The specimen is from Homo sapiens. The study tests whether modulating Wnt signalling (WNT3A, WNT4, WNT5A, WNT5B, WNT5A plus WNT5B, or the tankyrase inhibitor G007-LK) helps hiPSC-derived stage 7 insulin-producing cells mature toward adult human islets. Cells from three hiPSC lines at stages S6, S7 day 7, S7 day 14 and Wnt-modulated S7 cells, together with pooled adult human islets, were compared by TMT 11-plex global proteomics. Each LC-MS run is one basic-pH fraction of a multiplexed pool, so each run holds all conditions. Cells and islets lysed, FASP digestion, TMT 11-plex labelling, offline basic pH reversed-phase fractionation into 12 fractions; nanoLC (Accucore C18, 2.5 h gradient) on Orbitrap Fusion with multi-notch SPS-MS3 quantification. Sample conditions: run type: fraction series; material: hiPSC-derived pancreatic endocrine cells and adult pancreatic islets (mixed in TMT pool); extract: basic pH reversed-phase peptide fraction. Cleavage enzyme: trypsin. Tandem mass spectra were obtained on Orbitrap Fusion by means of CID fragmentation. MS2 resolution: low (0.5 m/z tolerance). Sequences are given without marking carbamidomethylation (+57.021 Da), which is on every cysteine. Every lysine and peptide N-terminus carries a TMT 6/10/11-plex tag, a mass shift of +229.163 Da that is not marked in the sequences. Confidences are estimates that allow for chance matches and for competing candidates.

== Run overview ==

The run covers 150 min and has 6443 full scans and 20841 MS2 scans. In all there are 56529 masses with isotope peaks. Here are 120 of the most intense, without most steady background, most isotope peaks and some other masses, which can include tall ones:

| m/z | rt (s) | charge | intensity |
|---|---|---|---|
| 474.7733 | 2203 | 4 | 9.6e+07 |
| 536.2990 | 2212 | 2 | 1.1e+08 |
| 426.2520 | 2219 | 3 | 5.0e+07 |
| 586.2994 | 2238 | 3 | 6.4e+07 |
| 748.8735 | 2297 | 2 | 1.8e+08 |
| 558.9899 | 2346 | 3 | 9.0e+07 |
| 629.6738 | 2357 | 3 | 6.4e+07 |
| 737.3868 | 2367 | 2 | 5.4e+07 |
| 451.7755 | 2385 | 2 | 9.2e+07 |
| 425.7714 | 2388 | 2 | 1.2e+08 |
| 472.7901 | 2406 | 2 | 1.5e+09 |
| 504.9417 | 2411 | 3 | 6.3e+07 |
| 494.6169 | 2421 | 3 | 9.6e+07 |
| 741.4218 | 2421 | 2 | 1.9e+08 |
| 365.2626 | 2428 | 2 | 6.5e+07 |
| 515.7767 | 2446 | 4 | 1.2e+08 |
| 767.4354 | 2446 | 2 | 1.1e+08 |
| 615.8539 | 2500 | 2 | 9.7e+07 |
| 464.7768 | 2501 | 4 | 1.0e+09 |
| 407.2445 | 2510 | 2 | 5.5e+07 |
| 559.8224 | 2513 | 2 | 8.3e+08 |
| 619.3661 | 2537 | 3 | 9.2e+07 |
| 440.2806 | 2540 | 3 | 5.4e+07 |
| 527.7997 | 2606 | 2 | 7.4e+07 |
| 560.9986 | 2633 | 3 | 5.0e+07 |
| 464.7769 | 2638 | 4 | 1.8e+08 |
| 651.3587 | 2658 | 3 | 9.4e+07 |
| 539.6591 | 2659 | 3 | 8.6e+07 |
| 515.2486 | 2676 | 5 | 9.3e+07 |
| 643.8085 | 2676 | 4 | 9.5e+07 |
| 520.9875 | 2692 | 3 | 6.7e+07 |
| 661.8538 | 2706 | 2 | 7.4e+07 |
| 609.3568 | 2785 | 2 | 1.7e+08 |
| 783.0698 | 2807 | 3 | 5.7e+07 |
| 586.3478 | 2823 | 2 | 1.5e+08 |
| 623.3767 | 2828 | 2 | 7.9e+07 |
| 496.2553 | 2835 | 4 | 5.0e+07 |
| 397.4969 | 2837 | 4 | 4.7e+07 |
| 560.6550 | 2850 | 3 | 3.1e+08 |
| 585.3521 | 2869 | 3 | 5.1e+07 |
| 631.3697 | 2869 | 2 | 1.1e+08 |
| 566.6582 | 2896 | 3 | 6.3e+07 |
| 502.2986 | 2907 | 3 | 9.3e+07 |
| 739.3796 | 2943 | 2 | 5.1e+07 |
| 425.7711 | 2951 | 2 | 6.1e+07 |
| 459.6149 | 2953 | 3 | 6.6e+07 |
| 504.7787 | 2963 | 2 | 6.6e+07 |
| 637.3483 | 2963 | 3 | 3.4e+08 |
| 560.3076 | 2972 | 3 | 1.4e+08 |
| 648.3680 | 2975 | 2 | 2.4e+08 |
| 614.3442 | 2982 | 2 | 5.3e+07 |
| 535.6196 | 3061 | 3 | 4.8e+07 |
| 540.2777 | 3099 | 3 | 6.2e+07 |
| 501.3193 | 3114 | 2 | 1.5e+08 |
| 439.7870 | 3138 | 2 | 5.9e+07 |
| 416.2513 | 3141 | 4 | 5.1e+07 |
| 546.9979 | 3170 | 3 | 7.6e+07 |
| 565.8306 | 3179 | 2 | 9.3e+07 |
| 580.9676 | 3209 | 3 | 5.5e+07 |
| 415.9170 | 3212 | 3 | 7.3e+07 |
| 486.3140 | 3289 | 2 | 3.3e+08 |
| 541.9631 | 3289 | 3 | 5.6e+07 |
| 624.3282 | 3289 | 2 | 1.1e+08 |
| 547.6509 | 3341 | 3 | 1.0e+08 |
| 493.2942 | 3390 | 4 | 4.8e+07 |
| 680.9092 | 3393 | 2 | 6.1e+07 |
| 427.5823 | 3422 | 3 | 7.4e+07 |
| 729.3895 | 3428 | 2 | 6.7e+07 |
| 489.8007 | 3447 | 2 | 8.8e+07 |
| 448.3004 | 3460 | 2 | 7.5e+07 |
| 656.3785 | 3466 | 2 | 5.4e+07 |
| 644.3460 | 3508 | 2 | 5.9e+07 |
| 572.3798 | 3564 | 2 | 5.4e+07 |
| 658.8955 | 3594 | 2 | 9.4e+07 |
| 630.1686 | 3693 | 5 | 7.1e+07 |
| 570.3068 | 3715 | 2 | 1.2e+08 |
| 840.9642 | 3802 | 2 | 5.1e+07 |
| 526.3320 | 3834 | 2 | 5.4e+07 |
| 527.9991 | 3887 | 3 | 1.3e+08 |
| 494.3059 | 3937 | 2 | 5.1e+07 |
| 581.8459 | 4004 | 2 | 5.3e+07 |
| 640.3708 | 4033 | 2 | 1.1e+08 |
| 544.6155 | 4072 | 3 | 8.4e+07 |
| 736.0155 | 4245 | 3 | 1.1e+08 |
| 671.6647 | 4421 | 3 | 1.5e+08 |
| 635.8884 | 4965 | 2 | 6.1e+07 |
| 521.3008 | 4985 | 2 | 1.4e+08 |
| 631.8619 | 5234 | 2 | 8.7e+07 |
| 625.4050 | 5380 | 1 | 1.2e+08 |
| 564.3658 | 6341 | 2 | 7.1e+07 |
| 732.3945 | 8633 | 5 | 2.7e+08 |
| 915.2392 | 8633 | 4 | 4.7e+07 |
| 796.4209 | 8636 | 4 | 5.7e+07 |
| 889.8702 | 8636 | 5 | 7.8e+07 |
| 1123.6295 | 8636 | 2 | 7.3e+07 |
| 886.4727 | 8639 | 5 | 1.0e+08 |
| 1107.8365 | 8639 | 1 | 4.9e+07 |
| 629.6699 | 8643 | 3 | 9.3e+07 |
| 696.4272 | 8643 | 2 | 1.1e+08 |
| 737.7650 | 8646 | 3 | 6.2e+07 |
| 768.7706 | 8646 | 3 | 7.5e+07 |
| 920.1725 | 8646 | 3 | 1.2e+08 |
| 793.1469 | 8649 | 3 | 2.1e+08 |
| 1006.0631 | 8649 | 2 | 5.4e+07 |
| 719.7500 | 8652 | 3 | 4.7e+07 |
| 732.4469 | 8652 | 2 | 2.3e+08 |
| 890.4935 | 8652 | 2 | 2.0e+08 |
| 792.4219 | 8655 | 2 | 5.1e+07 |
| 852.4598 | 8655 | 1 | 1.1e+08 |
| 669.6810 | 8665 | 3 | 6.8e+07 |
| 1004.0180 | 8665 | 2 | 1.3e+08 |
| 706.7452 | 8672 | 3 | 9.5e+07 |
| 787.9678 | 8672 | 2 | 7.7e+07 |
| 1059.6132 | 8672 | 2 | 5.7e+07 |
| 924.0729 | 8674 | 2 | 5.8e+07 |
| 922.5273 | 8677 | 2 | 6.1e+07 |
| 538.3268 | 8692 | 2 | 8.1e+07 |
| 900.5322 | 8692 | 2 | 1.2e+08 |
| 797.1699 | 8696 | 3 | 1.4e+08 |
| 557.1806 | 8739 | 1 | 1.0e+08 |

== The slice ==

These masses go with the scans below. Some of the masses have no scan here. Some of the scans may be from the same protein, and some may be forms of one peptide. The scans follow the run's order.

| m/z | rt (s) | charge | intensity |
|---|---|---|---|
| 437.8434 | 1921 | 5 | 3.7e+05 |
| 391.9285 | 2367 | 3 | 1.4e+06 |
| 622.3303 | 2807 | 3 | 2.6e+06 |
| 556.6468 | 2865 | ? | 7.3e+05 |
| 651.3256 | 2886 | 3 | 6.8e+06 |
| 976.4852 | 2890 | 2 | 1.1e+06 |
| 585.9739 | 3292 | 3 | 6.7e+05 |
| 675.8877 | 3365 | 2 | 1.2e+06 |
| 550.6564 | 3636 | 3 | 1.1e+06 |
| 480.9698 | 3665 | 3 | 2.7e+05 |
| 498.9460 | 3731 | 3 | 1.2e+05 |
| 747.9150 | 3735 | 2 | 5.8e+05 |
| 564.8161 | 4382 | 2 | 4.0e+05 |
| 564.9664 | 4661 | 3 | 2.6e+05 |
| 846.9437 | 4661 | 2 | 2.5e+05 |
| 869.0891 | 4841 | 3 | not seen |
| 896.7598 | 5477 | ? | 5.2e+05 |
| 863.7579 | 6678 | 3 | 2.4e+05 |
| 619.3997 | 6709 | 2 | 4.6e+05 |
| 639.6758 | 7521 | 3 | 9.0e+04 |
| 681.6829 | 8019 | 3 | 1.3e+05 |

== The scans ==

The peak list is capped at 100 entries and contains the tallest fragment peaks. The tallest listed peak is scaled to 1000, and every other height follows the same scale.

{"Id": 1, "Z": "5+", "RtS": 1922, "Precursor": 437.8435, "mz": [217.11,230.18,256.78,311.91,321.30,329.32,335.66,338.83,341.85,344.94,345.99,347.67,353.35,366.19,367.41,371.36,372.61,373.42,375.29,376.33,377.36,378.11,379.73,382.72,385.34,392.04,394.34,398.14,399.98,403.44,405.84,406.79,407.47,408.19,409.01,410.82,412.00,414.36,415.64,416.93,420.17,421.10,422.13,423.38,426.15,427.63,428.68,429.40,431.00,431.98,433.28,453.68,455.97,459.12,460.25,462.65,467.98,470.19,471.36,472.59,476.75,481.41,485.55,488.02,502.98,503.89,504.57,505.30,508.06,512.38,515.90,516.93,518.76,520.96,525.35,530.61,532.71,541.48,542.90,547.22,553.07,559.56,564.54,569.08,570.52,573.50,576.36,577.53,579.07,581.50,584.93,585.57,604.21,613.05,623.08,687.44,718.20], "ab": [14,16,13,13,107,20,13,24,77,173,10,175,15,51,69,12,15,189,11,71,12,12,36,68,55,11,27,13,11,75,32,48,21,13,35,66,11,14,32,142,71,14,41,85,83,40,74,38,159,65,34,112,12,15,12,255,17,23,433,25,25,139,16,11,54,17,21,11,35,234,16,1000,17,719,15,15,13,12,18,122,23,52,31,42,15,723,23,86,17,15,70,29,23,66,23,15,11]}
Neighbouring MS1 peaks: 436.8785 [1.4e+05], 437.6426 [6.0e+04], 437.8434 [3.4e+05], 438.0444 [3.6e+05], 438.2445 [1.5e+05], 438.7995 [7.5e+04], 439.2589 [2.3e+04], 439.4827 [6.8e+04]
Leading candidate: TQHHVEALVEHQNGK (confident)
Protein: Large ribosomal subunit protein uL18m (MRPL18, Q9H0U6)
Fragment ions:
- y1, 376.33
- y2, 433.28
- y6(2+), 471.36
- y7(2+), 520.96
- y7(3+), 347.67
- y8(2+), 577.53
- b5(2+), 416.93
- b6(2+), 481.41
- b7(2+), 516.93
- b7(3+), 344.94
- b8(2+), 573.50
- y3 or b12(3+), 547.22
- y1 M+1, 377.36

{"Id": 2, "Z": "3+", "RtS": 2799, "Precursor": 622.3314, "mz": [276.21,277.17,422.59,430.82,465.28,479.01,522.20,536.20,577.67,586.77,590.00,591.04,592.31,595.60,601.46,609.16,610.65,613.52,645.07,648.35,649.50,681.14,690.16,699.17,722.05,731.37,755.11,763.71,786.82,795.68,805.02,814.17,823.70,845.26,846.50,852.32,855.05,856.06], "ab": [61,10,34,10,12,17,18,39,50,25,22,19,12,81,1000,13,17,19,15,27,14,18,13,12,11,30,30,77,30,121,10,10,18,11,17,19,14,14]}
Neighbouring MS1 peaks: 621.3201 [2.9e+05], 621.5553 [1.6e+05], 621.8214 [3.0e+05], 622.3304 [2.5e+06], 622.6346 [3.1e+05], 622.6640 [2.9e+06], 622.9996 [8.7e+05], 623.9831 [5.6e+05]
Leading candidate: RLQSEINM[Oxidation]AATETR (confident)
Protein: Periplakin (PPL, O60437)
Fragment ions:
- y2, 276.21
- y5, 577.67
- y6, 648.35
- b5(2+), 422.59
- b7(2+), 536.20
- b12(2+) or y7, 795.68
- y6 M+1, 649.50

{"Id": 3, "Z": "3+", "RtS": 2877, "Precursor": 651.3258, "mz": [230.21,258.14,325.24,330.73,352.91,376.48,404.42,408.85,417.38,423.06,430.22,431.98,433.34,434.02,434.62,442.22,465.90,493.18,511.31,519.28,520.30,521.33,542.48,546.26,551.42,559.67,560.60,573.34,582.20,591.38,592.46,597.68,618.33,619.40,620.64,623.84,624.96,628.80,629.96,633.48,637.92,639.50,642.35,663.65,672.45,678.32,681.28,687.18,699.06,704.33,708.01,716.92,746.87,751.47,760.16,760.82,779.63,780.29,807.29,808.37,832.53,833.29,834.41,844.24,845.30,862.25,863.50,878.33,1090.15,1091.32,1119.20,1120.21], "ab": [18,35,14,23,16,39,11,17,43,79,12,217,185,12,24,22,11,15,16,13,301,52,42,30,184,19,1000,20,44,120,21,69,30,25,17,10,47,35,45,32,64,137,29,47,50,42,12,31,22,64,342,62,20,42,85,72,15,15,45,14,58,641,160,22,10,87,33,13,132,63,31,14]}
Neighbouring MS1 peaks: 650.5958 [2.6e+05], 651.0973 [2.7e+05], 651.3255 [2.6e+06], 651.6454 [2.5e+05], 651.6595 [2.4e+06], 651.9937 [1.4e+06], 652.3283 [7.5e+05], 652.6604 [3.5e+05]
Leading candidate: SCNLEPCPSSASGK (confident)
Protein: A disintegrin and metalloproteinase with thrombospondin motifs 15 (ADAMTS15, Q8TE58)
Fragment ions:
- y2, 433.34
- y3, 520.30
- y4, 591.38
- y5, 678.32
- y7, 862.25
- y7(2+), 431.98
- y9(2+), 560.60
- y10(2+), 624.96
- b4, 704.33
- b5, 833.29
- b9(2+), 637.92
- b11(2+), 716.92
- b12(2+), 760.16
- y9-H2O(2+), 551.42
- b11-H2O(2+), 708.01
- y3 M+1, 521.33
- y4 M+1, 592.46
- b5 M+1, 834.41

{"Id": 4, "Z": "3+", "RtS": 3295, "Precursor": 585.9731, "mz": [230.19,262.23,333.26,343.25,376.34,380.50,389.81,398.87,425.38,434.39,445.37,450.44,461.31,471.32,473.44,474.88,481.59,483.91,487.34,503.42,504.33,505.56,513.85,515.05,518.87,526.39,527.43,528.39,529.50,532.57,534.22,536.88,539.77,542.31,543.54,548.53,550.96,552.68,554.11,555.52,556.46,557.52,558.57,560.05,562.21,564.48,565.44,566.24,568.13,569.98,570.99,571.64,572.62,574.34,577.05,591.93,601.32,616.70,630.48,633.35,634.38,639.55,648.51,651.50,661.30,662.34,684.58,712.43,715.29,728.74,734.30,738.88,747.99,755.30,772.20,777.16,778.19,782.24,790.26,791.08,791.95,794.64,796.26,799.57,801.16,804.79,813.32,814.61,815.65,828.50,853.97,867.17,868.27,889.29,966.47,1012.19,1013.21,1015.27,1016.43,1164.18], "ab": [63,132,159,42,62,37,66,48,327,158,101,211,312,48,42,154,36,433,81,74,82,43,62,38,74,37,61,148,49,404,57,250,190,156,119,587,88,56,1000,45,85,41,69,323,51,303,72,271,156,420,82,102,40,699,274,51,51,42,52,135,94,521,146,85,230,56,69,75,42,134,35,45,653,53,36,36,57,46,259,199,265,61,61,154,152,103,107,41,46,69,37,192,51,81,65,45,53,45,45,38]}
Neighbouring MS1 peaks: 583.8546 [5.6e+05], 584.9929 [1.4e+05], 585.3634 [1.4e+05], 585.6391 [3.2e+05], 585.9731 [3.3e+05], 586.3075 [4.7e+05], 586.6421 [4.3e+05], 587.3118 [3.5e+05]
Leading candidate: YSGTGTAVESLQASR (confident)
Protein: A disintegrin and metalloproteinase with thrombospondin motifs 15 (ADAMTS15, Q8TE58)
Fragment ions:
- y2, 262.23
- y3, 333.26
- y4, 461.31
- y5, 574.34
- y6, 661.30
- y7, 790.26
- y8, 889.29
- y8(2+), 445.37
- y11(2+), 560.05
- b6, 796.26
- b7(2+), 434.39
- b8, 966.47
- b8(2+), 483.91
- b9(2+), 548.53
- b11(2+), 648.51
- b13(2+), 747.99
- y11-H2O(2+), 550.96
- b7-H2O(2+), 425.38
- b8-H2O(2+), 474.88
- y6 M+1, 662.34

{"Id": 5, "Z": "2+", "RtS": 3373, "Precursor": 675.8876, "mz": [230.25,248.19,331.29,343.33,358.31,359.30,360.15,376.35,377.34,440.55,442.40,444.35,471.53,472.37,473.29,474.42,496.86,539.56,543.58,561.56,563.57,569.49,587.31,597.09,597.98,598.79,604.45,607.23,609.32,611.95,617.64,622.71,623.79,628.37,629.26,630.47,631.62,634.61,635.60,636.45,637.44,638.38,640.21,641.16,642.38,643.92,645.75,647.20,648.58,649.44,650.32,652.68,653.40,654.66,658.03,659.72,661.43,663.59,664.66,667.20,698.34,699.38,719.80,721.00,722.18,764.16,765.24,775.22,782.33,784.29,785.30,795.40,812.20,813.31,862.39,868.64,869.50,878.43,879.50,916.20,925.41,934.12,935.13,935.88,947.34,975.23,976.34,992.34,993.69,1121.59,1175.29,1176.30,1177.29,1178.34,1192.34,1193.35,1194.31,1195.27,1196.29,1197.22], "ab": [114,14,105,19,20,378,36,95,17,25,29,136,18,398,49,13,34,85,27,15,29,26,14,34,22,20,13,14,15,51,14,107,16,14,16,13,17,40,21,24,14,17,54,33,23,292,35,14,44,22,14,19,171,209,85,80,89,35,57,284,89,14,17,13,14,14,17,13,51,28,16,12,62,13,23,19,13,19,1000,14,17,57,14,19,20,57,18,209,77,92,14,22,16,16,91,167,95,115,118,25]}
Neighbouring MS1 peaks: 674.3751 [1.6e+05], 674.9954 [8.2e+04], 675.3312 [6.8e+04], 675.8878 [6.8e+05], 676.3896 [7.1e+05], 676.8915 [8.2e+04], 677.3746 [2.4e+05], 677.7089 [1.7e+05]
Leading candidate: ELPENYK (confident)
Protein: Nucleoside diphosphate-linked moiety X motif 6 (NUDT6, P53370)
Fragment ions:
- y1, 376.35
- y2, 539.56
- y3, 653.40
- y4, 782.33
- y5, 879.50
- y6(2+), 496.86
- b1, 359.30
- b2, 472.37
- b3, 569.49
- b4, 698.34
- y3-NH3, 636.45
- a1, 331.29
- a2, 444.35
- p-H2O(2+), 667.20
- b1 M+1, 360.15
- y1 M+1, 377.34
- b2 M+1, 473.29
- b4 M+1, 699.38

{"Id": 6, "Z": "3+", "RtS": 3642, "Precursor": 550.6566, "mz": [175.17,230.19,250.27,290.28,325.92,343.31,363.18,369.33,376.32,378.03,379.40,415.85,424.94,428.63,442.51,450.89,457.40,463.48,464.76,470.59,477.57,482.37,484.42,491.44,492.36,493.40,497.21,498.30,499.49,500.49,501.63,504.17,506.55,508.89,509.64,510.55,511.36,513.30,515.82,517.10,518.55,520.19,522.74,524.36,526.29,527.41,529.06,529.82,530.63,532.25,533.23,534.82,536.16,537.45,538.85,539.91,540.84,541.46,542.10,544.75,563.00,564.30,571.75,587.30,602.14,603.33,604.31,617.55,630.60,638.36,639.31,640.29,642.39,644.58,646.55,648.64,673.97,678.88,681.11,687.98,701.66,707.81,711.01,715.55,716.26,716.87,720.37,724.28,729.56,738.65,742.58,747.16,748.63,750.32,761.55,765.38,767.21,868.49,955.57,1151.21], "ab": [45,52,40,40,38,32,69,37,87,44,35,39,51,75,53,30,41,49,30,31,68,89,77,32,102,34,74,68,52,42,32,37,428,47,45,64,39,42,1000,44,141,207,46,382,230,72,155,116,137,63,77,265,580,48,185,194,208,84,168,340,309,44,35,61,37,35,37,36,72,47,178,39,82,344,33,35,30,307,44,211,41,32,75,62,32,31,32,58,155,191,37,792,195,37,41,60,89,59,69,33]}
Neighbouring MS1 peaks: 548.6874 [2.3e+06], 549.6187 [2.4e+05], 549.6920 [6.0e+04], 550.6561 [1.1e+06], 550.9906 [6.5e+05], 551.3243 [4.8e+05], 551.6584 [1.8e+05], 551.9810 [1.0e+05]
Leading candidate: LRPVSTQLYSTR (confident)
Protein: Chromosome transmission fidelity protein 18 homolog (CHTF18, Q8WVB6)
Fragment ions:
- y1, 175.17
- y3, 363.18
- y4, 526.29
- y5, 639.31
- y6, 767.21
- y7, 868.49
- y8, 955.57
- b1, 343.31
- b7(2+), 506.55
- b8(2+), 563.00
- b9(2+), 644.58
- b10(2+), 687.98
- b11(2+), 738.65
- b2-NH3, 482.37
- b10-H2O(2+), 678.88
- b11-H2O(2+), 729.56
- p-H2O(3+), 544.75
- y4 M+1, 527.41
- y5 M+1, 640.29

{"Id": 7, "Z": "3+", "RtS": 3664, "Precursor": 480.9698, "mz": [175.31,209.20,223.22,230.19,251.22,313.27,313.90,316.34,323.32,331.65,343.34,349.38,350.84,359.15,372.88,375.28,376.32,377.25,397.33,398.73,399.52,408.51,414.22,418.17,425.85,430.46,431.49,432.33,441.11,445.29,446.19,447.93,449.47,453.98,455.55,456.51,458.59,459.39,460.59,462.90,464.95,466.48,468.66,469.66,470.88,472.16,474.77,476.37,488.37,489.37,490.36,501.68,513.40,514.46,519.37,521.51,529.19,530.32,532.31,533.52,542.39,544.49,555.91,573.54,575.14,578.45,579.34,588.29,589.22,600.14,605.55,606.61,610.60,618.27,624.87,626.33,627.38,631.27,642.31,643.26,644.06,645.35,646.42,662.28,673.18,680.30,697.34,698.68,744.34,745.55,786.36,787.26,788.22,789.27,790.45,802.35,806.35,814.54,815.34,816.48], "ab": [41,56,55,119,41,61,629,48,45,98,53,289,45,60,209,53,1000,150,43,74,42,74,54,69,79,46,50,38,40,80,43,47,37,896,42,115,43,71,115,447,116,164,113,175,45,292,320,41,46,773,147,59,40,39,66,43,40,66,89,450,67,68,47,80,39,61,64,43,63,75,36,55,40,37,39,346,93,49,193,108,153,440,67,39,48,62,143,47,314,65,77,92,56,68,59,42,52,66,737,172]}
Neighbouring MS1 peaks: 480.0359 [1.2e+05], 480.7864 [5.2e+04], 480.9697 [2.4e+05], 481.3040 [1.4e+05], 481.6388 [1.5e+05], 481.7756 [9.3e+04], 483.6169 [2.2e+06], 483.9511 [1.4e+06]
Leading candidate: TGGSLVAHIK (confident)
Protein: PAN2-PAN3 deadenylation complex catalytic subunit PAN2 (PAN2, Q504Q3)
Fragment ions:
- y1, 376.32
- y2, 489.37
- y3, 626.33
- y4, 697.34
- y4(2+), 349.38
- b3, 445.29
- b4, 532.31
- b5, 645.35
- b6, 744.34
- b6(2+), 372.88
- b7, 815.34
- b9(2+), 533.52
- y2-NH3, 472.16
- y1 M+1, 377.25
- y2 M+1, 490.36
- y3 M+1, 627.38
- b5 M+1, 646.42
- b7 M+1, 816.48

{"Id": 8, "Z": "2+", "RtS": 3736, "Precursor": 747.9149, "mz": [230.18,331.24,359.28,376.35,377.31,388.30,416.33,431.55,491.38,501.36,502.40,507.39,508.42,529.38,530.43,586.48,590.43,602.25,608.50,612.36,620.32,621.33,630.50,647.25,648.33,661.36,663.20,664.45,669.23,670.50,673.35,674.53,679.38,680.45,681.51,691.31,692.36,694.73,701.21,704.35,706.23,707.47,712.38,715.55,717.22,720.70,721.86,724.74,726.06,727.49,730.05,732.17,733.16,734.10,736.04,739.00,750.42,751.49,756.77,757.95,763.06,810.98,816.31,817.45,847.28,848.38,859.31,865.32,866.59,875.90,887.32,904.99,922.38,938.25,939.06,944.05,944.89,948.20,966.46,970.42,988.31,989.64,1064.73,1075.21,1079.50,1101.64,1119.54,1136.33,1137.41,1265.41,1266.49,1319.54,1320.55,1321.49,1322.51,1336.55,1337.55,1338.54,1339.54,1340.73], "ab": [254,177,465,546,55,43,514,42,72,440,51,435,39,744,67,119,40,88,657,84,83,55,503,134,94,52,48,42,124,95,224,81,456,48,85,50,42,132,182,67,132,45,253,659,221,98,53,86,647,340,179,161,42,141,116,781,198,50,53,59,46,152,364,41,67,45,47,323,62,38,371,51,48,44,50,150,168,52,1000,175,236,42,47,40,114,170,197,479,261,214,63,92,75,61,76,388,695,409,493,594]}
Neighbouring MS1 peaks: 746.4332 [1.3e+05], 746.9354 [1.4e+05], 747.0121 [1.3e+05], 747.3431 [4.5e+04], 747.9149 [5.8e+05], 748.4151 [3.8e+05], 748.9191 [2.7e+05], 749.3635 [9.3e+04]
Leading candidate: EGITDAATMK (confident)
Protein: RAC-gamma serine/threonine-protein kinase (AKT3, Q9Y243)
Fragment ions:
- y1, 376.35
- y2, 507.39
- y3, 608.50
- y4, 679.38
- y5, 750.42
- y6, 865.32
- y7, 966.46
- y8, 1079.50
- y9, 1136.33
- b1, 359.28
- b2, 416.33
- b3, 529.38
- b4, 630.50
- b6, 816.31
- b7, 887.32
- b9, 1119.54
- y3-H2O, 590.43
- y4-H2O, 661.36
- b4-H2O, 612.36
- b5-H2O, 727.49
- b8-H2O, 970.42
- b9-H2O, 1101.64
- a1, 331.24
- a2, 388.30
- a3, 501.36
- p-H2O(2+), 739.00
- y1 M+1, 377.31
- y2 M+1, 508.42
- b3 M+1, 530.43
- y4 M+1, 680.45
- y5 M+1, 751.49
- b6 M+1, 817.45
- y9 M+1, 1137.41

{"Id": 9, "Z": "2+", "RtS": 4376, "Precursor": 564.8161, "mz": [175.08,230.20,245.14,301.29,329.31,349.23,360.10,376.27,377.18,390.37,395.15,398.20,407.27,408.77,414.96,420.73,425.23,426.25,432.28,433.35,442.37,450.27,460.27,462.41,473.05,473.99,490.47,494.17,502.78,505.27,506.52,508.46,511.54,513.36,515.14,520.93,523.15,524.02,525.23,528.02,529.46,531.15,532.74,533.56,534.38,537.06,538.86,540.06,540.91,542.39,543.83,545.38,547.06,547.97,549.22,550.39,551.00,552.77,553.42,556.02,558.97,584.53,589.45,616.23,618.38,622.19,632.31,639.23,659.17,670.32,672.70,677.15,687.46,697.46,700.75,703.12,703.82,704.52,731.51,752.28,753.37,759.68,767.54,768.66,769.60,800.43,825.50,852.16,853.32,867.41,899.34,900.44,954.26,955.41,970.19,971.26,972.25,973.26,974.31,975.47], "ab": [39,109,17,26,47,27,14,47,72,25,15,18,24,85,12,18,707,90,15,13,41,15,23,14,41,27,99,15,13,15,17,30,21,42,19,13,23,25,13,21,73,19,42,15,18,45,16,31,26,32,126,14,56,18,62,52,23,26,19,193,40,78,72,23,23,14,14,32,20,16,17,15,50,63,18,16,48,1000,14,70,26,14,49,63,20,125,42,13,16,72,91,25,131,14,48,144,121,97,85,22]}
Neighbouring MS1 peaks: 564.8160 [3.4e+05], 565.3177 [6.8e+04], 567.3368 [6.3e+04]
Leading candidate: FIVDYSR (confident)
Protein: Protein mab-21-like 4 (MAB21L4, Q08AI8)
Fragment ions:
- y1, 175.08
- y3, 425.23
- y5, 639.23
- y6, 752.28
- b1, 377.18
- b2, 490.47
- b3, 589.45
- b4, 704.52
- b5, 867.41
- b6, 954.26
- y3-H2O, 407.27
- y4-NH3, 523.15
- a1, 349.23
- p-H2O(2+), 556.02
- y3 M+1, 426.25
- y6 M+1, 753.37
- b6 M+1, 955.41

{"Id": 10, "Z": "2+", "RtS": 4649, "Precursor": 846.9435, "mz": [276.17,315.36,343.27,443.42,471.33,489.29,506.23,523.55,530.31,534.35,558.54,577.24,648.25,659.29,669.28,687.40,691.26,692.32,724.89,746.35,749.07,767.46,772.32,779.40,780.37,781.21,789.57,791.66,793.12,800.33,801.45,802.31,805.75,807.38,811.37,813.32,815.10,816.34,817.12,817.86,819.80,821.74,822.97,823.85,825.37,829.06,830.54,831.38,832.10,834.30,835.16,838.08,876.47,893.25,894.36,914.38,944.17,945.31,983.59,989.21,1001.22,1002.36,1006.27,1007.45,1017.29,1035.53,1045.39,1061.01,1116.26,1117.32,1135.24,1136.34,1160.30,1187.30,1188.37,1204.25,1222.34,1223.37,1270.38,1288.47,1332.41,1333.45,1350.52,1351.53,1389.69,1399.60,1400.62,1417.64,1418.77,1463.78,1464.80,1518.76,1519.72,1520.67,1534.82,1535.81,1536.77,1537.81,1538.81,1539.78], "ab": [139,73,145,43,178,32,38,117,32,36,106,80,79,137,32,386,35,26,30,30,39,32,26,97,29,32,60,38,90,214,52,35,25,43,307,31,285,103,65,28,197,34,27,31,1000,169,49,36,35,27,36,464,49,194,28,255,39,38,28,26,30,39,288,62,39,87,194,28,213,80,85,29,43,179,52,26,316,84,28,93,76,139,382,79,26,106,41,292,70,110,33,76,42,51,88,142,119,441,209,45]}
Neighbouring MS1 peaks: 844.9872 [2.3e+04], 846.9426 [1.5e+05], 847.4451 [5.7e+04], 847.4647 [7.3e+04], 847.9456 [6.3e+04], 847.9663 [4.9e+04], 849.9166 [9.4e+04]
Compared with scan 2, the neutral mass is about 172.10 Da lighter. Recurring here: scan 2's y2, y5 and y6.
Leading candidate: LQSEINMAATETR (confident)
Protein: Periplakin (PPL, O60437)
Fragment ions:
- y2, 276.17
- y4, 506.23
- y5, 577.24
- y6, 648.25
- y7, 779.40
- y8, 893.25
- y9, 1006.27
- y10, 1135.24
- y11, 1222.34
- y12, 1350.52
- b1, 343.27
- b2, 471.33
- b4, 687.40
- b5, 800.33
- b6, 914.38
- b7, 1045.39
- b8, 1116.26
- b9, 1187.30
- b10, 1288.47
- b11, 1417.64
- b12, 1518.76
- y12-H2O, 1332.41
- y12-NH3, 1333.45
- b4-H2O, 669.28
- b11-H2O, 1399.60
- a3, 530.31
- a4, 659.29
- a5, 772.32
- p-H2O(2+), 838.08
- y7 M+1, 780.37
- b5 M+1, 801.45
- y8 M+1, 894.36
- y9 M+1, 1007.45
- b8 M+1, 1117.32
- y10 M+1, 1136.34
- b9 M+1, 1188.37
- y11 M+1, 1223.37
- y12 M+1, 1351.53
- b11 M+1, 1418.77
- b12 M+1, 1519.72

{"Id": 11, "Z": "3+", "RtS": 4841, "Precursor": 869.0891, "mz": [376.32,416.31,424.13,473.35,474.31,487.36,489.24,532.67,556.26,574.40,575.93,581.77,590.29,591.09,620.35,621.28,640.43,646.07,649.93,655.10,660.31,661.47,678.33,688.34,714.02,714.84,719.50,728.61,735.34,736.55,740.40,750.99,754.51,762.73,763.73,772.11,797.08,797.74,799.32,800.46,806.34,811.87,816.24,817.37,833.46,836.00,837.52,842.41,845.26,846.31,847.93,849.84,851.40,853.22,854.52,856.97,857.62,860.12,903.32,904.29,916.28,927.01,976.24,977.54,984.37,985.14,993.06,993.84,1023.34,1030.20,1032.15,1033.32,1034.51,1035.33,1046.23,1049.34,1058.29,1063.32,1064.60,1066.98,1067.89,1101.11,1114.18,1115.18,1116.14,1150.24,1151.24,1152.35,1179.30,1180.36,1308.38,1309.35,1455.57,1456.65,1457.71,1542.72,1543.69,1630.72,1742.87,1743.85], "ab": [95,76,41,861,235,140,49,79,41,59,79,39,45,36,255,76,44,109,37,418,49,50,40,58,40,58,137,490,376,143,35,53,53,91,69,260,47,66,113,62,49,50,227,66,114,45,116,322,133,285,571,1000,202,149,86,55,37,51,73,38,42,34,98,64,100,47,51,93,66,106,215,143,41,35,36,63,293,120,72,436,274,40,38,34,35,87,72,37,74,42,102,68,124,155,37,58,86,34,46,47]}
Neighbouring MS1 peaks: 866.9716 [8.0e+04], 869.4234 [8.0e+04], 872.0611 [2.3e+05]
Leading candidate: SVASNQSEM[Oxidation]EFSSLQDM[Oxidation]PK (confident)
Protein: Cell cycle and apoptosis regulator protein 2 (CCAR2, Q8N163)
Fragment ions:
- y1, 376.32
- y2, 473.35
- y3, 620.35
- y4, 735.34
- y6, 976.24
- y7, 1063.32
- y10(2+), 714.02
- b2, 416.31
- b3, 487.36
- b4, 574.40
- b5, 688.34
- b6, 816.24
- b7, 903.32
- b9(2+), 590.29
- b10, 1308.38
- b10(2+), 655.10
- b11, 1455.57
- b11(2+), 728.61
- b12, 1542.72
- b12(2+), 772.11
- b14, 1742.87
- b16(2+), 993.84
- b17(2+), 1066.98
- y5-H2O, 845.26
- y5-NH3, 846.31
- b4-H2O, 556.26
- b6-NH3, 799.32
- b10-H2O(2+), 646.07
- b11-H2O(2+), 719.50
- b12-H2O(2+), 762.73
- b16-H2O(2+), 984.37
- y2 M+1, 474.31
- y3 M+1, 621.28
- b6-NH3 M+1, 800.46
- b6 M+1, 817.37
- b7 M+1, 904.29
- b10 M+1, 1309.35
- b14 M+1, 1743.85

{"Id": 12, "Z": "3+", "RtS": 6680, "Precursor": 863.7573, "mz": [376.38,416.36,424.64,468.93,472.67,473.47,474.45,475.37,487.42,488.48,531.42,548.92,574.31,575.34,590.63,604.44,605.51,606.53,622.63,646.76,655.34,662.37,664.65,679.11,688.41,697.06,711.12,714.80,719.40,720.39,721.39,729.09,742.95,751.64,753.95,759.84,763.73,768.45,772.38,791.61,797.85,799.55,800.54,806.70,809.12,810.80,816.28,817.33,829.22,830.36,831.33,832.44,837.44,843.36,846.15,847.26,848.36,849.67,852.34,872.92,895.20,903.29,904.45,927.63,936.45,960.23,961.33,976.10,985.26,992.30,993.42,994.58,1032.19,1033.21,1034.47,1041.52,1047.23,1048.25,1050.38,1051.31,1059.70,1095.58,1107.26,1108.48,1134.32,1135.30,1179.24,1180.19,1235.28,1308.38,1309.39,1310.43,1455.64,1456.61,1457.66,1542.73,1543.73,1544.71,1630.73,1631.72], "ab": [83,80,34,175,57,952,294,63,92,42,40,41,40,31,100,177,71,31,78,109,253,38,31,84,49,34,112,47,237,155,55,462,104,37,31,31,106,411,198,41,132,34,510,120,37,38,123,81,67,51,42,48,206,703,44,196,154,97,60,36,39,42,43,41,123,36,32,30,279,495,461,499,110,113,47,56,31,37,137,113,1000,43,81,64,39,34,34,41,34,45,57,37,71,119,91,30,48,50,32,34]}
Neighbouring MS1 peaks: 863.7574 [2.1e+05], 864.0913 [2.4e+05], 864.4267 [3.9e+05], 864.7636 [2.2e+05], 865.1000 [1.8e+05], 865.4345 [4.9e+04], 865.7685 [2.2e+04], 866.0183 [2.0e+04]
Compared with scan 11, this peptide measures about 16.00 Da lighter. Recurring here: scan 11's b4, b5, b6, b9(2+), b11, b12, y1 and y2. Shifted by that mass: that scan's y3 to 604.44, y4 to 719.40.
Leading candidate: SVASNQSEM[Oxidation]EFSSLQDMPK (confident)
Protein: Cell cycle and apoptosis regulator protein 2 (CCAR2, Q8N163)
Fragment ions:
- y1, 376.38
- y2, 473.47
- y3, 604.44
- y4, 719.40
- y5, 847.26
- b2, 416.36
- b3, 487.42
- b4, 574.31
- b5, 688.41
- b6, 816.28
- b9(2+), 590.63
- b11, 1455.64
- b12, 1542.73
- y2 M+1, 474.45
- y3 M+1, 605.51
- b6 M+1, 817.33

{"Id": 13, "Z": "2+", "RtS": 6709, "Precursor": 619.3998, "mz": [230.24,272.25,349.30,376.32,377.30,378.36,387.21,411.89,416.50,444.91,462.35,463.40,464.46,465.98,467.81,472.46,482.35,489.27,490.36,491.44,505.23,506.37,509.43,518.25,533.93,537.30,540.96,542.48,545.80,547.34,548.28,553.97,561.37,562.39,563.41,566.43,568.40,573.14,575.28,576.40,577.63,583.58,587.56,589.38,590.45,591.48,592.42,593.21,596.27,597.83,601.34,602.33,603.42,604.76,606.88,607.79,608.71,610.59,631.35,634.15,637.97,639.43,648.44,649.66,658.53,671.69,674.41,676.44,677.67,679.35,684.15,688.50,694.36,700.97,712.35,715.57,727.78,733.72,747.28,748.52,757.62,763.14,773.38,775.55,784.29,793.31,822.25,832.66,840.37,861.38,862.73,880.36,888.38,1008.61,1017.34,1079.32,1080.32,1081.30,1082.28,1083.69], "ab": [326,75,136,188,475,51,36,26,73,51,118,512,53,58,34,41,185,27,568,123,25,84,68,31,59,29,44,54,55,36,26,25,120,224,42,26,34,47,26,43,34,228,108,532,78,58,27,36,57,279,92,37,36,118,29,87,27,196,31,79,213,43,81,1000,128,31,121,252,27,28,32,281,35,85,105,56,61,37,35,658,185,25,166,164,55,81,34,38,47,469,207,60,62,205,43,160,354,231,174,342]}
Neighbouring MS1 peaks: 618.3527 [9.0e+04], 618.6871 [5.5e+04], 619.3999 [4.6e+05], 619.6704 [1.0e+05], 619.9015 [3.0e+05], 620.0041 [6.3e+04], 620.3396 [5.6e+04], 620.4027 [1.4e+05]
Leading candidate: FLVSVSK (confident)
Protein: Ubiquitin carboxyl-terminal hydrolase 19 (USP19, O94966)
Fragment ions:
- y1, 376.32
- y2, 463.40
- y3, 562.39
- y4, 649.66
- y5, 748.52
- b1, 377.30
- b2, 490.36
- b3, 589.38
- b4, 676.44
- b5, 775.55
- y4-H2O, 631.35
- b4-H2O, 658.53
- b5-H2O, 757.62
- a1, 349.30
- a2, 462.35
- a3, 561.37
- a4, 648.44
- p-H2O(2+), 610.59
- b1 M+1, 378.36
- y2 M+1, 464.46
- b2 M+1, 491.44
- y3 M+1, 563.41
- b3 M+1, 590.45

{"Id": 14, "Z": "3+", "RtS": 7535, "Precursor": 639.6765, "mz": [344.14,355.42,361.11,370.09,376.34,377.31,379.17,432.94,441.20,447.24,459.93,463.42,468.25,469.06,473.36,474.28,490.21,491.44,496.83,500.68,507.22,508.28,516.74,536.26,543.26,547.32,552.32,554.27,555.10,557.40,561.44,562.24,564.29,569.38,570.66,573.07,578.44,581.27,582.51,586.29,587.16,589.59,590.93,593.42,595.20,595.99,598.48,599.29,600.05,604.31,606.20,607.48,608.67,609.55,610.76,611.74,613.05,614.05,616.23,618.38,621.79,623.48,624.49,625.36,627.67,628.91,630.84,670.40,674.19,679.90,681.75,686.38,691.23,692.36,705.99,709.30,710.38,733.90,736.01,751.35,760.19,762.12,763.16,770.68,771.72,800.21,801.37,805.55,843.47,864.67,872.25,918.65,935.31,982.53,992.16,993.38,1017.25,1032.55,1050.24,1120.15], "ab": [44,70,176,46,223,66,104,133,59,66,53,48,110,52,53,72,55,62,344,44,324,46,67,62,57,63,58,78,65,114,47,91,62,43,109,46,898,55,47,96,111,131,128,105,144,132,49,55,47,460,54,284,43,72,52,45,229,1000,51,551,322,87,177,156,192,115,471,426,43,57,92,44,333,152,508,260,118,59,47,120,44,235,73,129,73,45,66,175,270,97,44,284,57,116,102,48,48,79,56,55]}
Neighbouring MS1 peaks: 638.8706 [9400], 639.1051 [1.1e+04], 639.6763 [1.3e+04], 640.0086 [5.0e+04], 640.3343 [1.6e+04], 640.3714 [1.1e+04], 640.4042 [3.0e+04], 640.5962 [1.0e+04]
Leading candidate: SYTVAIAGYALAQM[Oxidation]GR (confident)
Protein: Complement C3 (C3, P01024)
Fragment ions:
- y3, 379.17
- y4, 507.22
- y6, 691.23
- y9, 982.53
- b3, 581.27
- b5, 751.35
- b8(2+), 496.83
- b10(2+), 614.05
- b11(2+), 670.40
- b12(2+), 705.99
- b14(2+), 843.47
- y3-H2O, 361.11
- b9(2+) or y5, 578.44
- y4 M+1, 508.28
- y6 M+1, 692.36

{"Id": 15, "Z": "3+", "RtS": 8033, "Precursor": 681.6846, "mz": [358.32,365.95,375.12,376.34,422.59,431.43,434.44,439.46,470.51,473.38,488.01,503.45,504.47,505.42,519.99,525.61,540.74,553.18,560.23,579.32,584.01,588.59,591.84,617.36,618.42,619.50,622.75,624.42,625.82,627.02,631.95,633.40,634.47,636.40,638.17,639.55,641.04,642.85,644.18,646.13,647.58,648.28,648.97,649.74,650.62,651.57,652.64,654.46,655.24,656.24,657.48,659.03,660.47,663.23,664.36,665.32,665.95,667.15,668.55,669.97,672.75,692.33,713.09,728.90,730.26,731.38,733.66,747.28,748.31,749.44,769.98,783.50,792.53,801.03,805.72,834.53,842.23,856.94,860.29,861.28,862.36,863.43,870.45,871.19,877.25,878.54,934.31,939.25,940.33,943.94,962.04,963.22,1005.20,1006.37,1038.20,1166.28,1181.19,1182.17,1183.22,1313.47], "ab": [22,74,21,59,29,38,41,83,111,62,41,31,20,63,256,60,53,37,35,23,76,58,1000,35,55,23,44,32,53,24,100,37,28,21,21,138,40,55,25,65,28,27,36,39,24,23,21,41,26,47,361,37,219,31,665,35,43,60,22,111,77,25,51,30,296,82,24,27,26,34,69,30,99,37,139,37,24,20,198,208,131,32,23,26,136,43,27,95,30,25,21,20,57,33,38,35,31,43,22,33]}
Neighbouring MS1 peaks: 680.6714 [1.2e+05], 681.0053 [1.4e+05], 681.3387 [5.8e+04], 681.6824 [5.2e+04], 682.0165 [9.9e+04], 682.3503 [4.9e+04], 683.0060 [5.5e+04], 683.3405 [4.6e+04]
Leading candidate: QPSSYFVQFPQAMQR (confident)
Protein: Kynurenine--oxoglutarate transaminase 1 (KYAT1, Q16773)
Fragment ions:
- y6, 730.26
- y7, 877.25
- y7(2+), 439.46
- b5, 792.53
- b6, 939.25
- b7(2+), 519.99
- b9(2+), 657.48
- b12(2+), 805.72
- y7-NH3, 860.29
- y6 M+1, 731.38
- b6 M+1, 940.33

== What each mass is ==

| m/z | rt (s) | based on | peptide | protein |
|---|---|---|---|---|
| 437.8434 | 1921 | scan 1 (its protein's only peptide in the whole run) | TQHHVEALVEHQNGK | MRPL18 (rests on one peptide) |
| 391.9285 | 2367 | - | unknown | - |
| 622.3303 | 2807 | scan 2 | RLQSEINM[Oxidation]AATETR | PPL |
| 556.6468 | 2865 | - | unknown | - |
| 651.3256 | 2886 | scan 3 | SCNLEPCPSSASGK | ADAMTS15 |
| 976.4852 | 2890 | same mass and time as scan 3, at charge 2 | SCNLEPCPSSASGK | ADAMTS15 |
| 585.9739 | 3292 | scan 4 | YSGTGTAVESLQASR | ADAMTS15 |
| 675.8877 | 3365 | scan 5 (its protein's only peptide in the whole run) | ELPENYK | NUDT6 (rests on one peptide) |
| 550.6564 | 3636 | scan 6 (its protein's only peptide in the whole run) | LRPVSTQLYSTR | CHTF18 (rests on one peptide) |
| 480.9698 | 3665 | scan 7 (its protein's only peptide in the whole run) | TGGSLVAHIK | PAN2 (rests on one peptide) |
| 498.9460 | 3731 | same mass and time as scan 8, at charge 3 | EGITDAATMK | AKT3 |
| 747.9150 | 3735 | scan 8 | EGITDAATMK | AKT3 |
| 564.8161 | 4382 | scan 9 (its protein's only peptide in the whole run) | FIVDYSR | MAB21L4 (rests on one peptide) |
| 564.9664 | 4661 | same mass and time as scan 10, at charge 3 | LQSEINMAATETR | PPL |
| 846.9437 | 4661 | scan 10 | LQSEINMAATETR | PPL |
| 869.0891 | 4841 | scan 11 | SVASNQSEM[Oxidation]EFSSLQDM[Oxidation]PK | CCAR2 |
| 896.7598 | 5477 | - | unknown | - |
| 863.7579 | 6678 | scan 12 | SVASNQSEM[Oxidation]EFSSLQDMPK | CCAR2 |
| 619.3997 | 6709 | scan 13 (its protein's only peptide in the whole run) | FLVSVSK | USP19 (rests on one peptide) |
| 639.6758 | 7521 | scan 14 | SYTVAIAGYALAQM[Oxidation]GR | C3 |
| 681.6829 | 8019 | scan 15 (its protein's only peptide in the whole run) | QPSSYFVQFPQAMQR | KYAT1 (rests on one peptide) |

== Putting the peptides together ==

- Scans 2 and 10: 2 peptides of Periplakin (PPL, O60437). These scans cover residues 1581-1594 of its 1756 residues.
- Scans 3 and 4: 2 peptides of A disintegrin and metalloproteinase with thrombospondin motifs 15 (ADAMTS15, Q8TE58). These scans cover residues 564-577 and 759-773 of its 950 residues.